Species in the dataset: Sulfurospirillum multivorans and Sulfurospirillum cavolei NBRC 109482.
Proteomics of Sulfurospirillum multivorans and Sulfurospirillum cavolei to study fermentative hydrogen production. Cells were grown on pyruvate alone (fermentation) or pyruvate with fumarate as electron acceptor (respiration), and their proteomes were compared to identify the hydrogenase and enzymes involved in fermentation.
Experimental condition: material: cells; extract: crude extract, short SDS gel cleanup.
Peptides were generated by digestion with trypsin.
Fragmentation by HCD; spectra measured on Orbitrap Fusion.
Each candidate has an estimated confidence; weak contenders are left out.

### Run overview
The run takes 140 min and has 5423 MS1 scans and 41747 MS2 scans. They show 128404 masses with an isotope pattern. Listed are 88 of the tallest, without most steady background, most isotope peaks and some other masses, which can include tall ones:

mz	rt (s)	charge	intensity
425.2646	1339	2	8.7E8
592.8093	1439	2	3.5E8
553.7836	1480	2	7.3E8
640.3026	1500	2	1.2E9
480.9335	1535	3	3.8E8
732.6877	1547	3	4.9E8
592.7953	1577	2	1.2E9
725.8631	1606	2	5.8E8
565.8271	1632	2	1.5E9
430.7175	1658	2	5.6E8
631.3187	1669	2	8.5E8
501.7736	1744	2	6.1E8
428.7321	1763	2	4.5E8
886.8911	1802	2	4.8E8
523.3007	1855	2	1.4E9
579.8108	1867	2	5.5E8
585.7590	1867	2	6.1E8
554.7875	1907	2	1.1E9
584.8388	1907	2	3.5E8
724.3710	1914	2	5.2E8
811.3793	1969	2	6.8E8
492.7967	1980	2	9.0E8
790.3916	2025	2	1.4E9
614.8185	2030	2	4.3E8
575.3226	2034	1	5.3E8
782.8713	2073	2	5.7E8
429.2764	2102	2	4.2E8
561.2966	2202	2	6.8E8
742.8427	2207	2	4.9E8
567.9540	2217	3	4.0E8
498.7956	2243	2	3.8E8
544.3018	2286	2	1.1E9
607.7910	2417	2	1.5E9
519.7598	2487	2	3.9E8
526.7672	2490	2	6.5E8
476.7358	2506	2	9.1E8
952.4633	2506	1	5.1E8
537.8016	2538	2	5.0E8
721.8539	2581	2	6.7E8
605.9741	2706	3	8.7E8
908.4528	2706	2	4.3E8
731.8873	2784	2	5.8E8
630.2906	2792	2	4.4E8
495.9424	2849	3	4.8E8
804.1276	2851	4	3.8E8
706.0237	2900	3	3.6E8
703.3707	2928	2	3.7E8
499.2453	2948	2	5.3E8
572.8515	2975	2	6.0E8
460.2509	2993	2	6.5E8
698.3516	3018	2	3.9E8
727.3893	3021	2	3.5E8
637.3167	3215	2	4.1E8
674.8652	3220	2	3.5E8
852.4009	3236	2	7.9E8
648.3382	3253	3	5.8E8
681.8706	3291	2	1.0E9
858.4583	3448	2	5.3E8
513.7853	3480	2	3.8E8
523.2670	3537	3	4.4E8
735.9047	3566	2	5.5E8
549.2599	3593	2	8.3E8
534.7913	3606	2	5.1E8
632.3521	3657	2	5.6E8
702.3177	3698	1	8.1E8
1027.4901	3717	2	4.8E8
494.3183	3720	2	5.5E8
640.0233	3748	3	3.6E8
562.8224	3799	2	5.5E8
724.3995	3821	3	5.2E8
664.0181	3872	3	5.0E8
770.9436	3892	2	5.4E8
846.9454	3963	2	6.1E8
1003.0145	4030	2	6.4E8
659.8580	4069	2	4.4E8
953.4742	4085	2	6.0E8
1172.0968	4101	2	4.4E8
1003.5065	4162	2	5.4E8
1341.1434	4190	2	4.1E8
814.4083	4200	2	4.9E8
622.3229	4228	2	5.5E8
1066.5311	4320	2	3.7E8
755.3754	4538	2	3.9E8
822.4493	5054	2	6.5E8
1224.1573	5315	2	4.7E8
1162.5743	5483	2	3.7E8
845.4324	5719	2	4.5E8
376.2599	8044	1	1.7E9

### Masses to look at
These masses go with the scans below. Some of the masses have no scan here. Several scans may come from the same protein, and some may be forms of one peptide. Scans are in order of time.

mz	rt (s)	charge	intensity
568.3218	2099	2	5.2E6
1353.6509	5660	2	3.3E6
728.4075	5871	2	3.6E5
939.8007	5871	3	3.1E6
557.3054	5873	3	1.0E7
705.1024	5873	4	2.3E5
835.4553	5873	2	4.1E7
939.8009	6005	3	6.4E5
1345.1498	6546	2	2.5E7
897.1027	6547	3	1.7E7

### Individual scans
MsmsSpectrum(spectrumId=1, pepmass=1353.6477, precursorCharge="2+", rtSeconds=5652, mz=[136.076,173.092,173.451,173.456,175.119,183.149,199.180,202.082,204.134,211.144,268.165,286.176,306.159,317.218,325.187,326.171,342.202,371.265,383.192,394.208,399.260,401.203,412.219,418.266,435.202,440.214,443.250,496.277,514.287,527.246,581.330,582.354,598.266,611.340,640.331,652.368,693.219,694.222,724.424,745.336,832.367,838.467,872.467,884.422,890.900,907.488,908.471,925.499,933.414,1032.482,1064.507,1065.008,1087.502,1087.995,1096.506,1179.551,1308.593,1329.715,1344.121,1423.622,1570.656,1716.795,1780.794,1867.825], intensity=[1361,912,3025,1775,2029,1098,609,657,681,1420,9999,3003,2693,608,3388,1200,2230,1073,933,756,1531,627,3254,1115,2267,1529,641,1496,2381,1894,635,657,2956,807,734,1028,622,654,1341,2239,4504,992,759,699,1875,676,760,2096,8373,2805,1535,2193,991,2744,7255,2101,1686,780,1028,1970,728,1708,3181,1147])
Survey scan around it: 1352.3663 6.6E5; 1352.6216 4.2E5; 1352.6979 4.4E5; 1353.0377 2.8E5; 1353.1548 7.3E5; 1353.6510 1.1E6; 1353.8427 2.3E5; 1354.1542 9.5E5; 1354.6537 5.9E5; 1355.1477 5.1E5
First choice: ATIIDPLNSPLM(+15.99)DEFVTSFYEMR selected as M+1
Confidence: 99%
Competing matches: -
Source protein: Phosphate acetyltransferase (pta, A0AA86DY27)
Fragment matches:
- imm(Y), 136.076
- b2, 173.092
- y1, 175.119
- int. PL-28, 183.149
- int. NS, 202.082
- int. PL, 211.144
- b3-18, 268.165
- b3, 286.176
- y2, 306.159
- int. PLN, 325.187
- int. IDP, 326.171
- int. IID, 342.202
- a4, 371.265
- b4, 399.260
- int. PLNS, 412.219
- y3, 435.202
- int. DPLN, 440.214
- int. TIID, 443.250
- b5-18, 496.277
- b5, 514.287
- y4, 598.266
- b6, 611.340
- b7, 724.424
- y5, 745.336
- y6, 832.367
- b8, 838.467
- y14^2+, 890.900
- b9-18, 907.488
- b9-17, 908.471
- b9, 925.499
- y7, 933.414
- y8, 1032.482
- y18-64^2+, 1064.507
- y18-64^2+ isotope, 1065.008
- y18-18^2+, 1087.502
- y18-17^2+, 1087.995
- y18^2+, 1096.506
- y9, 1179.551
- y10, 1308.593
- y11, 1423.622
- y12, 1570.656
- y14-64, 1716.795
- y14, 1780.794
- y15, 1867.825

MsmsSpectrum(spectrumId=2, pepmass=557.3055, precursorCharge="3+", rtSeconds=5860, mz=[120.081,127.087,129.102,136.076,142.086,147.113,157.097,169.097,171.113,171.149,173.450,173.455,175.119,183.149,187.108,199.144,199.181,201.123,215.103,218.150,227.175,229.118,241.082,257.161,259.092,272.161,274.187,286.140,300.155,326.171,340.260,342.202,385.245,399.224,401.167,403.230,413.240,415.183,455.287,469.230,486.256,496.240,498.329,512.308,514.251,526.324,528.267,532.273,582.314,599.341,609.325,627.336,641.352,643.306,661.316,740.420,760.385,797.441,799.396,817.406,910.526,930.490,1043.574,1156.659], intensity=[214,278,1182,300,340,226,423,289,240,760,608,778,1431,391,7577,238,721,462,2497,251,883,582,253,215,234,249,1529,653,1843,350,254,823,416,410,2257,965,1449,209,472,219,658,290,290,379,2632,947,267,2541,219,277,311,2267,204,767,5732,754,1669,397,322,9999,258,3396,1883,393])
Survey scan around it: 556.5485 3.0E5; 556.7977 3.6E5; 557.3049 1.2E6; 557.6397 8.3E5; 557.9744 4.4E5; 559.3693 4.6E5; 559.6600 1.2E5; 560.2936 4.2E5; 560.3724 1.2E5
First choice: DVADIILLGVEEEVR
Confidence: 99%
Competing matches: -
Source protein: Phosphate acetyltransferase (pta, A0AA86DY27)
Fragment matches:
- int. GV-28, 129.102
- int. GV, 157.097
- int. VA, 171.113
- y1, 175.119
- a2, 187.108
- int. II-28, 199.181
- int. DI-28, 201.123
- b2, 215.103
- int. II, 227.175
- int. DI, 229.118
- int. EE-18, 241.082
- y2-17, 257.161
- int. EE, 259.092
- y2, 274.187
- b3, 286.140
- int. ADI, 300.155
- int. IIL, 340.260
- int. DII, 342.202
- int. VADI, 399.224
- b4, 401.167
- y3, 403.230
- int. ADII, 413.240
- int. GVEE, 415.183
- int. DIIL, 455.287
- a5, 486.256
- b5-18, 496.240
- b5, 514.251
- y4, 532.273
- a6, 599.341
- b6-18, 609.325
- b6, 627.336
- y5-18, 643.306
- y5, 661.316
- b7, 740.420
- y6, 760.385
- y7-18, 799.396
- y7, 817.406
- b9, 910.526
- y8, 930.490
- y9, 1043.574
- y10, 1156.659

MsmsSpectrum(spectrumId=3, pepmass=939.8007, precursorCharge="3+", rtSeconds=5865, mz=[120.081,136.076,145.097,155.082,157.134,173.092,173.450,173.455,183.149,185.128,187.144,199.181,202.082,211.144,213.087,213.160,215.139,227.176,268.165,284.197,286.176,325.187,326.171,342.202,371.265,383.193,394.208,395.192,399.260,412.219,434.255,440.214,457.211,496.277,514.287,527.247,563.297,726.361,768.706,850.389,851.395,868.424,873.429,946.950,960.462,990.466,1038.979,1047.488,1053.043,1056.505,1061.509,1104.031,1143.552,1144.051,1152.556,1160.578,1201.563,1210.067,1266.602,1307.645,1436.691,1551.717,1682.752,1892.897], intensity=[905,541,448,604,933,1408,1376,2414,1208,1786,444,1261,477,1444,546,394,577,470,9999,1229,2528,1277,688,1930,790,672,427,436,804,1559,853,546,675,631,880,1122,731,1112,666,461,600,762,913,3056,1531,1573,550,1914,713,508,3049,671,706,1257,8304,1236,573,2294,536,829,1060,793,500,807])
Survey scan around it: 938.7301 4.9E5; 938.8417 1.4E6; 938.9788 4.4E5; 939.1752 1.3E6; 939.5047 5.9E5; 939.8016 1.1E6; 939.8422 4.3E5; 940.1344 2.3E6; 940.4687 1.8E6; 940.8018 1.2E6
First choice: ATIIDPLNSPLMDEFVTSFYEMRK
Confidence: 99%
Competing matches: -
Source protein: Phosphate acetyltransferase (pta, A0AA86DY27)
Fragment matches:
- imm(F), 120.081
- imm(Y), 136.076
- a2, 145.097
- b2-18, 155.082
- b2, 173.092
- int. PL-28, 183.149
- int. TI-28, 187.144
- int. II-28, 199.181
- int. NS, 202.082
- int. PL, 211.144
- int. DP, 213.087
- int. TI, 215.139
- int. II, 227.176
- b3-18, 268.165
- b3, 286.176
- int. PLN, 325.187
- int. IDP, 326.171
- int. IID, 342.202
- a4, 371.265
- b4, 399.260
- int. PLNS, 412.219
- y3, 434.255
- int. DPLN, 440.214
- int. PLMD, 457.211
- b5-18, 496.277
- b5, 514.287
- y4, 563.297
- y5, 726.361
- y6, 873.429
- y15^2+, 946.950
- y7, 960.462
- y16^2+, 990.466
- y17-17^2+, 1038.979
- y17^2+, 1047.488
- y8, 1061.509
- y18^2+, 1104.031
- y9-17, 1143.552
- y19-17^2+, 1144.051
- y19^2+, 1152.556
- y9, 1160.578
- y20-17^2+, 1201.563
- y20^2+, 1210.067
- y21^2+, 1266.602
- y10, 1307.645
- y11, 1436.691
- y12, 1551.717
- y13, 1682.752
- y15, 1892.897

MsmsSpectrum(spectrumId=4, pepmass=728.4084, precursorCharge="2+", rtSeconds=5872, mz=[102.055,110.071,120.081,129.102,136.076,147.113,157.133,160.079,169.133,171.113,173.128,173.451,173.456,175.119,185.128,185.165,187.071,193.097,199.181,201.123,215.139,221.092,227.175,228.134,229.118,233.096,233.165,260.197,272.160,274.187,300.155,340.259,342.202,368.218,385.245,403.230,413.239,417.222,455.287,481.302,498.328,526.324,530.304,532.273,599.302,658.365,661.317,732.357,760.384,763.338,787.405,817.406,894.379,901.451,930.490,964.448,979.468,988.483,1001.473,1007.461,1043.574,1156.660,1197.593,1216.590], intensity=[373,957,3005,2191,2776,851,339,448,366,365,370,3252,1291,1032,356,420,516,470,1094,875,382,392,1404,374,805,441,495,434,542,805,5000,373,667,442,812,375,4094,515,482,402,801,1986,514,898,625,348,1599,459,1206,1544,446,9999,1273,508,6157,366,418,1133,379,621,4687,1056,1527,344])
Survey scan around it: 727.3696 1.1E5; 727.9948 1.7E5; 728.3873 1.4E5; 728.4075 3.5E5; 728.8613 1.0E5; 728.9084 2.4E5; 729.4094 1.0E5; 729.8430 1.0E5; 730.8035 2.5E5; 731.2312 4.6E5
Relative to scan 2, the neutral mass is about 214.09 Da lighter. Shared peaks include that scan's y3, y4, y5, y6, y7, y8, y9 and y10. Moved by the same mass: scan 2's b4 to 187.071 (b2 here), b5 to 300.155 (b3 here), b6 to 413.239 (b4 here), b7 to 526.324 (b5 here).
First choice: ADIILLGVEEEVR
Confidence: 99%
Competing matches: -
Source protein: Phosphate acetyltransferase (pta, A0AA86DY27)
Fragment matches:
- imm(E), 102.055
- int. LG, 171.113
- y1, 175.119
- b2, 187.071
- int. II-28, 199.181
- int. DI-28, 201.123
- int. II, 227.175
- int. DI, 229.118
- a3, 272.160
- y2, 274.187
- b3, 300.155
- int. IIL, 340.259
- int. DII, 342.202
- a4, 385.245
- y3, 403.230
- b4, 413.239
- int. DIIL, 455.287
- a5, 498.328
- b5, 526.324
- y4, 532.273
- y5, 661.317
- y6, 760.384
- y7, 817.406
- y8, 930.490
- y9, 1043.574
- y10, 1156.660

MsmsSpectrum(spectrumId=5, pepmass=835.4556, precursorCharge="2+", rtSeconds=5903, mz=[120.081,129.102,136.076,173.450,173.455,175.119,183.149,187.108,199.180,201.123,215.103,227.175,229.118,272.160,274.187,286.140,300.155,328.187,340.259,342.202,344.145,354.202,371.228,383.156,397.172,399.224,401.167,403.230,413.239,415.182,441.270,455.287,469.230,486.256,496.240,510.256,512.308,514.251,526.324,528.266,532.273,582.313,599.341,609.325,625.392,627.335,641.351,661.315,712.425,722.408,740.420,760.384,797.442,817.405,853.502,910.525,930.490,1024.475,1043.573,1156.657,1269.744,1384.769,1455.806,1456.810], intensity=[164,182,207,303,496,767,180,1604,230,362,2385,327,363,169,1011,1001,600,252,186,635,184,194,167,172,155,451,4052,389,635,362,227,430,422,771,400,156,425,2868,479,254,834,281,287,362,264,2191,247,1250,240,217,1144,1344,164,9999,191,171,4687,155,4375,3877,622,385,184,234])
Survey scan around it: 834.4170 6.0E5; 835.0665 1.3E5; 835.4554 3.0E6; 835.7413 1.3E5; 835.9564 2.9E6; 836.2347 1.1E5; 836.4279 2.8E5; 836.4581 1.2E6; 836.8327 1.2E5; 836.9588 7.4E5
Same neutral mass as scan 2, in a different charge state. Shared peaks include that scan's y3, y4, y5, y6, y7, y8, y9 and y10.
First choice: DVADIILLGVEEEVR
Confidence: 99%
Competing matches: -
Source protein: Phosphate acetyltransferase (pta, A0AA86DY27)
Fragment matches:
- y1, 175.119
- a2, 187.108
- int. II-28, 199.180
- int. DI-28, 201.123
- b2, 215.103
- int. II, 227.175
- int. DI, 229.118
- y2, 274.187
- b3, 286.140
- int. ADI, 300.155
- int. IIL, 340.259
- int. DII, 342.202
- b4-18, 383.156
- int. VADI, 399.224
- b4, 401.167
- y3, 403.230
- int. ADII, 413.239
- int. GVEE, 415.182
- int. DIIL, 455.287
- a5, 486.256
- b5-18, 496.240
- b5, 514.251
- y4, 532.273
- a6, 599.341
- b6-18, 609.325
- b6, 627.335
- y5, 661.315
- a7, 712.425
- b7-18, 722.408
- b7, 740.420
- y6, 760.384
- y7, 817.405
- b8, 853.502
- b9, 910.525
- y8, 930.490
- y9, 1043.573
- y10, 1156.657
- y11, 1269.744
- y12, 1384.769
- y13, 1455.806
- y13 isotope, 1456.810

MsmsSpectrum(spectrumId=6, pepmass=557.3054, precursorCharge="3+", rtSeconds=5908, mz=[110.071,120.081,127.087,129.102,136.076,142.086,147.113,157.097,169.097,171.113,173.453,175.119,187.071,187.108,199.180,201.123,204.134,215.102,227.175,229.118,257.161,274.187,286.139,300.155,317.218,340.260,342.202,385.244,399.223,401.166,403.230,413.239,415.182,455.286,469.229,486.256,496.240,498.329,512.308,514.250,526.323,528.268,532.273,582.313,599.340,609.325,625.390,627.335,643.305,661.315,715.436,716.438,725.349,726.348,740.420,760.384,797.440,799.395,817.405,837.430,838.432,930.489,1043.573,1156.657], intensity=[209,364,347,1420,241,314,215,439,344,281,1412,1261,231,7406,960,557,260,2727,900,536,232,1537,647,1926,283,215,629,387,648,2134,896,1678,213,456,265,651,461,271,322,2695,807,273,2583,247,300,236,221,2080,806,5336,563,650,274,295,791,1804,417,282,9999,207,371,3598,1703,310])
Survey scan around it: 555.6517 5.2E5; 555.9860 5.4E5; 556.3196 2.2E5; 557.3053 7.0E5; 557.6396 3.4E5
The same precursor as scan 2. The peaks in common include scan 2's y3, y4, y5, y6, y7, y8, y9 and y10.
First choice: DVADIILLGVEEEVR
Confidence: 99%
Competing matches: -
Source protein: Phosphate acetyltransferase (pta, A0AA86DY27)
Fragment matches:
- int. GV-28, 129.102
- int. GV, 157.097
- int. VA, 171.113
- y1, 175.119
- int. AD, 187.071
- a2, 187.108
- int. II-28, 199.180
- int. DI-28, 201.123
- b2, 215.102
- int. II, 227.175
- int. DI, 229.118
- y2-17, 257.161
- y2, 274.187
- b3, 286.139
- int. ADI, 300.155
- int. IIL, 340.260
- int. DII, 342.202
- int. VADI, 399.223
- b4, 401.166
- y3, 403.230
- int. ADII, 413.239
- int. GVEE, 415.182
- int. DIIL, 455.286
- a5, 486.256
- b5-18, 496.240
- b5, 514.250
- y4, 532.273
- a6, 599.340
- b6-18, 609.325
- b6, 627.335
- y5-18, 643.305
- y5, 661.315
- b7, 740.420
- y6, 760.384
- y7-18, 799.395
- y7, 817.405
- y8, 930.489
- y9, 1043.573
- y10, 1156.657

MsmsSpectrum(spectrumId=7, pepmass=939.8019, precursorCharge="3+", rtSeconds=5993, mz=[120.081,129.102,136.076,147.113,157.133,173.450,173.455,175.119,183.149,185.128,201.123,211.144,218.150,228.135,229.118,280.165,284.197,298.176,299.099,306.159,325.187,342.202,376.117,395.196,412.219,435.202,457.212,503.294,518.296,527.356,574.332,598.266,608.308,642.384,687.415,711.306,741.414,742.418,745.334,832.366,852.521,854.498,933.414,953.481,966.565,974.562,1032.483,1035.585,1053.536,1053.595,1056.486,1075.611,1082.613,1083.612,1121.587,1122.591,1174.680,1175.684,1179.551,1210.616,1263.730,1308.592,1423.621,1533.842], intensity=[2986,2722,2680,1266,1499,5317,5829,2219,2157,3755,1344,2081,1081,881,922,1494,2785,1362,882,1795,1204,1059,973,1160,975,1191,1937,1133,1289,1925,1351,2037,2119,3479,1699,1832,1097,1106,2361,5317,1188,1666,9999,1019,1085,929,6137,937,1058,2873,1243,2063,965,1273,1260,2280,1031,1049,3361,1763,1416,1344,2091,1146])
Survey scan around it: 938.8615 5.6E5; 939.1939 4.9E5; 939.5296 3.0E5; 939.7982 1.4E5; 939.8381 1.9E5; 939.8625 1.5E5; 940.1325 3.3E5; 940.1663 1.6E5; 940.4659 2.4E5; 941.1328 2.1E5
First choice: KATIIDPLNSPLMDEFVTSFYEMR
Confidence: 99%
Competing matches: -
Source protein: Phosphate acetyltransferase (pta, A0AA86DY27)
Fragment matches:
- imm(F), 120.081
- imm(Y), 136.076
- y1, 175.119
- int. PL-28, 183.149
- int. VT, 201.123
- int. PL, 211.144
- int. LN, 228.135
- int. ID, 229.118
- int. SPL-18, 280.165
- int. SPL, 298.176
- y2, 306.159
- int. PLN, 325.187
- int. IID, 342.202
- int. MDE, 376.117
- int. PLNS, 412.219
- y3, 435.202
- int. PLMD, 457.212
- b10-18^2+, 518.296
- b5, 527.356
- y4, 598.266
- b6, 642.384
- y5, 745.334
- y6, 832.366
- b8, 852.521
- y7, 933.414
- b9, 966.565
- y8, 1032.483
- b10-18, 1035.585
- b10, 1053.595
- y9, 1179.551
- b12, 1263.730
- y10, 1308.592
- y11, 1423.621

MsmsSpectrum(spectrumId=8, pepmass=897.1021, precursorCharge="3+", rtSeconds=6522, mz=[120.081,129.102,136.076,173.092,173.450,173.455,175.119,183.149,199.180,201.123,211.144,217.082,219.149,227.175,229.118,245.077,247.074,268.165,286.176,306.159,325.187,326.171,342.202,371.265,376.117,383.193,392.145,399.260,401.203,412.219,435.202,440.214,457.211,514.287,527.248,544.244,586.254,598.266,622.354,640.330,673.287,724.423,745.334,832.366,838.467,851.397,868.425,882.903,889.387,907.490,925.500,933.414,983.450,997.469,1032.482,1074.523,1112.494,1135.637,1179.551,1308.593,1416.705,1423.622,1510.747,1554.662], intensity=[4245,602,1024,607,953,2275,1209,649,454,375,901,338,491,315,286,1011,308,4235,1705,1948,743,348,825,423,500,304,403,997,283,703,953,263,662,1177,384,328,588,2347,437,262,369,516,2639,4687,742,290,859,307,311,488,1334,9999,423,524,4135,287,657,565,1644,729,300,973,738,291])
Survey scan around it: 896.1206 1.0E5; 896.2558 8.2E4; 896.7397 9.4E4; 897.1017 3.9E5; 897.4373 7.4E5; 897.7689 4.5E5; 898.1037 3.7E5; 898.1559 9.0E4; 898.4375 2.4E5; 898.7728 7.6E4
Relative to scan 3, this peptide measures about 128.10 Da lighter. Recurring here: scan 3's b2, b3, b4 and b5. Moved by the same mass: that scan's y3 to 306.159 (y2 here), y4 to 435.202 (y3 here), y5 to 598.266 (y4 here), y6 to 745.334 (y5 here), y7 to 832.366 (y6 here).
First choice: ATIIDPLNSPLMDEFVTSFYEMR
Confidence: 99%
Competing matches: -
Source protein: Phosphate acetyltransferase (pta, A0AA86DY27)
Fragment matches:
- imm(F), 120.081
- imm(Y), 136.076
- b2, 173.092
- y1, 175.119
- int. PL-28, 183.149
- int. II-28, 199.180
- int. VT, 201.123
- int. PL, 211.144
- int. DE-28, 217.082
- int. II, 227.175
- int. ID, 229.118
- int. DE, 245.077
- int. MD, 247.074
- b3-18, 268.165
- b3, 286.176
- y2, 306.159
- int. PLN, 325.187
- int. IDP, 326.171
- int. IID, 342.202
- a4, 371.265
- int. MDE, 376.117
- int. DEF, 392.145
- b4, 399.260
- int. PLNS, 412.219
- y3, 435.202
- int. DPLN, 440.214
- int. PLMD, 457.211
- b5, 514.287
- int. PLMDE, 586.254
- y4, 598.266
- int. PLNSPL, 622.354
- b7, 724.423
- y5, 745.334
- y6, 832.366
- b8, 838.467
- y14^2+, 882.903
- b9-18, 907.490
- b9, 925.500
- y7, 933.414
- y8, 1032.482
- b11, 1135.637
- y9, 1179.551
- y10, 1308.593
- y11, 1423.622
- b14, 1510.747
- y12, 1554.662

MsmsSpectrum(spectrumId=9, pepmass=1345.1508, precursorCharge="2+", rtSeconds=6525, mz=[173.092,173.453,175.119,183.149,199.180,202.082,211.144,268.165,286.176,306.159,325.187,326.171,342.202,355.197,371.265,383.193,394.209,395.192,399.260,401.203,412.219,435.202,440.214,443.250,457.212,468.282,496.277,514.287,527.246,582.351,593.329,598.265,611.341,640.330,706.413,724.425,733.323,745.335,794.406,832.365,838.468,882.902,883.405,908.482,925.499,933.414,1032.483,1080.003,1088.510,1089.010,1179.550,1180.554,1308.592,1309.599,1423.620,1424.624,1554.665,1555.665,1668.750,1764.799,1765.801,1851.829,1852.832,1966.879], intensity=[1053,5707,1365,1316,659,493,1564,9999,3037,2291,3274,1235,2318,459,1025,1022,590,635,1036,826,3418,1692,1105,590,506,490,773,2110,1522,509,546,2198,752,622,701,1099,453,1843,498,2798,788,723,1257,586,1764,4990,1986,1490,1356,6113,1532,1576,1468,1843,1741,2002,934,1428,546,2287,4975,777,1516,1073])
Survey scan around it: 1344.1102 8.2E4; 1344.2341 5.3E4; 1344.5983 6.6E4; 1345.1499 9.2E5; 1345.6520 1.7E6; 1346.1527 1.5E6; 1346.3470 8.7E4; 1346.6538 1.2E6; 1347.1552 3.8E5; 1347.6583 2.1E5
The same neutral mass as scan 8, at another charge and at about the same time. Recurring here: scan 8's y6, y7, y8, y9, y10, y11, y12 and y14^2+.
First choice: ATIIDPLNSPLMDEFVTSFYEMR
Confidence: 99%
Competing matches: -
Source protein: Phosphate acetyltransferase (pta, A0AA86DY27)
Fragment matches:
- b2, 173.092
- y1, 175.119
- int. PL-28, 183.149
- int. NS, 202.082
- int. PL, 211.144
- b3-18, 268.165
- b3, 286.176
- y2, 306.159
- int. PLN, 325.187
- int. IDP, 326.171
- int. IID, 342.202
- a4, 371.265
- b4, 399.260
- int. PLNS, 412.219
- y3, 435.202
- int. DPLN, 440.214
- int. TIID, 443.250
- int. PLMD, 457.212
- b5-18, 496.277
- b5, 514.287
- b6-18, 593.329
- y4, 598.265
- b6, 611.341
- b7-18, 706.413
- b7, 724.425
- int. PLMDEF, 733.323
- y5, 745.335
- y6, 832.365
- b8, 838.468
- y14^2+, 882.902
- y14^2+ isotope, 883.405
- b9, 925.499
- y7, 933.414
- y8, 1032.483
- y18-17^2+, 1080.003
- y18^2+, 1088.510
- y9, 1179.550
- y9 isotope, 1180.554
- y10, 1308.592
- y10 isotope, 1309.599
- y11, 1423.620
- y11 isotope, 1424.624
- y12, 1554.665
- y12 isotope, 1555.665
- y14, 1764.799
- y15, 1851.829
- y15 isotope, 1852.832

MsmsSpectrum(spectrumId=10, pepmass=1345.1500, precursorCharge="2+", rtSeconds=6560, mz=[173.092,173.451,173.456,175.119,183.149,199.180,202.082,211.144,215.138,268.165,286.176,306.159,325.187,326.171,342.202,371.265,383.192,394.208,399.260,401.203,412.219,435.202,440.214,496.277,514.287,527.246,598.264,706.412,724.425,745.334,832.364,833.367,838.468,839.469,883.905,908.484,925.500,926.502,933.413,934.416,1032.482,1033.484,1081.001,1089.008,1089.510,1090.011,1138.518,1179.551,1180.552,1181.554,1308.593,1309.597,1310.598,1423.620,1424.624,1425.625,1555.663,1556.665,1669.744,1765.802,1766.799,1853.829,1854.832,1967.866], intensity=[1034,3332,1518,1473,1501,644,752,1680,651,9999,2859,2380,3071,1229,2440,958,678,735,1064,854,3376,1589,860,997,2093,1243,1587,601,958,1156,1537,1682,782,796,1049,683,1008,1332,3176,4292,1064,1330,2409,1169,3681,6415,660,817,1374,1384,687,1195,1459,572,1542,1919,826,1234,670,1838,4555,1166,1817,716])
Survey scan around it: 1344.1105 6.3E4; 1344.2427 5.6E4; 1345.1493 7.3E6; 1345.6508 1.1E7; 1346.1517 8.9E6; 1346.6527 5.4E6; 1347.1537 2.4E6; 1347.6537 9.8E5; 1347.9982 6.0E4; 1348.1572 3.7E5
Same neutral mass as scan 8, at another charge. Recurring here: scan 8's y4, y5, y6, y7, y8, y9, y10 and y11.
First choice: ATIIDPLNSPLMDEFVTSFYEMR
Confidence: 99%
Competing matches: -
Source protein: Phosphate acetyltransferase (pta, A0AA86DY27)
Fragment matches:
- b2, 173.092
- y1, 175.119
- b3-18, 268.165
- b3, 286.176
- y2, 306.159
- int. PLN, 325.187
- int. IDP, 326.171
- int. IID, 342.202
- a4, 371.265
- b4, 399.260
- int. PLNS, 412.219
- y3, 435.202
- int. DPLN, 440.214
- b5-18, 496.277
- b5, 514.287
- y4, 598.264
- b7-18, 706.412
- b7, 724.425
- y5, 745.334
- y6, 832.364
- b8, 838.468
- b8 isotope, 839.469
- b9, 925.500
- y7, 933.413
- y8, 1032.482
- y8 isotope, 1033.484
- y9, 1179.551
- y10, 1308.593
- y11, 1423.620

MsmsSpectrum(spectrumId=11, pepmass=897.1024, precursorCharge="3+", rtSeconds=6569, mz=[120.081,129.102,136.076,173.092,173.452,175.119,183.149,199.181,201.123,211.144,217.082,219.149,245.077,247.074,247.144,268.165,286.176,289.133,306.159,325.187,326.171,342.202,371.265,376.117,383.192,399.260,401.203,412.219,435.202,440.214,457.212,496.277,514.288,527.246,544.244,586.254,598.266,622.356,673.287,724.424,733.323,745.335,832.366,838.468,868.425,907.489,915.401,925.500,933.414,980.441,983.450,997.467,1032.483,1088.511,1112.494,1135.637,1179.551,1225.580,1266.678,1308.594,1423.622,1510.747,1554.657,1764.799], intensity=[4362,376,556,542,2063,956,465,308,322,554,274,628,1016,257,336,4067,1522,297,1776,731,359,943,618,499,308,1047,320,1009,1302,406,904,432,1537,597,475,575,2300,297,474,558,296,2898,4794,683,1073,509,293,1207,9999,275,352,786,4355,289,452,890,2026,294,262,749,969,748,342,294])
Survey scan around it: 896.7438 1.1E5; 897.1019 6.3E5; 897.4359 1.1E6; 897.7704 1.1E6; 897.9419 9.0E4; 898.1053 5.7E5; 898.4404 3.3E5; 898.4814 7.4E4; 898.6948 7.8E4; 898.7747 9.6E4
Same neutral mass as scan 10, in a different charge state and at about the same time. The peaks in common include that scan's y4, y5, y6, y7, y8, y9, y10 and y11.
First choice: ATIIDPLNSPLMDEFVTSFYEMR
Confidence: 99%
Competing matches: -
Source protein: Phosphate acetyltransferase (pta, A0AA86DY27)
Fragment matches:
- imm(F), 120.081
- imm(Y), 136.076
- b2, 173.092
- y1, 175.119
- int. PL-28, 183.149
- int. VT, 201.123
- int. PL, 211.144
- int. DE-28, 217.082
- int. FV-28, 219.149
- int. DE, 245.077
- int. MD, 247.074
- int. FV, 247.144
- b3-18, 268.165
- b3, 286.176
- y2-17, 289.133
- y2, 306.159
- int. PLN, 325.187
- int. IDP, 326.171
- int. IID, 342.202
- a4, 371.265
- int. MDE, 376.117
- b4, 399.260
- int. PLNS, 412.219
- y3, 435.202
- int. DPLN, 440.214
- int. PLMD, 457.212
- b5-18, 496.277
- b5, 514.288
- int. PLMDE, 586.254
- y4, 598.266
- int. PLNSPL, 622.356
- b7, 724.424
- int. PLMDEF, 733.323
- y5, 745.335
- y6, 832.366
- b8, 838.468
- b9-18, 907.489
- y7-18, 915.401
- b9, 925.500
- y7, 933.414
- y8, 1032.483
- y18^2+, 1088.511
- b11, 1135.637
- y9, 1179.551
- b12, 1266.678
- y10, 1308.594
- y11, 1423.622
- b14, 1510.747
- y12, 1554.657
- y14, 1764.799

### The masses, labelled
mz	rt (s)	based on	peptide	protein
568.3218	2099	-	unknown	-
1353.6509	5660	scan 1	ATIIDPLNSPLM(+15.99)DEFVTSFYEMR selected as M+1	pta
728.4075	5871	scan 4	ADIILLGVEEEVR	pta
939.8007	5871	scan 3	ATIIDPLNSPLMDEFVTSFYEMRK	pta
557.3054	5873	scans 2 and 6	DVADIILLGVEEEVR	pta
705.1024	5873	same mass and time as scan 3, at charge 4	ATIIDPLNSPLMDEFVTSFYEMRK	pta
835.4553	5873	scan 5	DVADIILLGVEEEVR	pta
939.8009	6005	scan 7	KATIIDPLNSPLMDEFVTSFYEMR	pta
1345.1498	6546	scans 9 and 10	ATIIDPLNSPLMDEFVTSFYEMR	pta
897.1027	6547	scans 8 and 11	ATIIDPLNSPLMDEFVTSFYEMR	pta

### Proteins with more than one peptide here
- Scans 1, 2, 3, 4, 5, 6, 7, 8, 9, 10 and 11: 5 peptides of Phosphate acetyltransferase (pta, A0AA86DY27). These scans cover residues 411-425 and 437-461 of its 702 residues.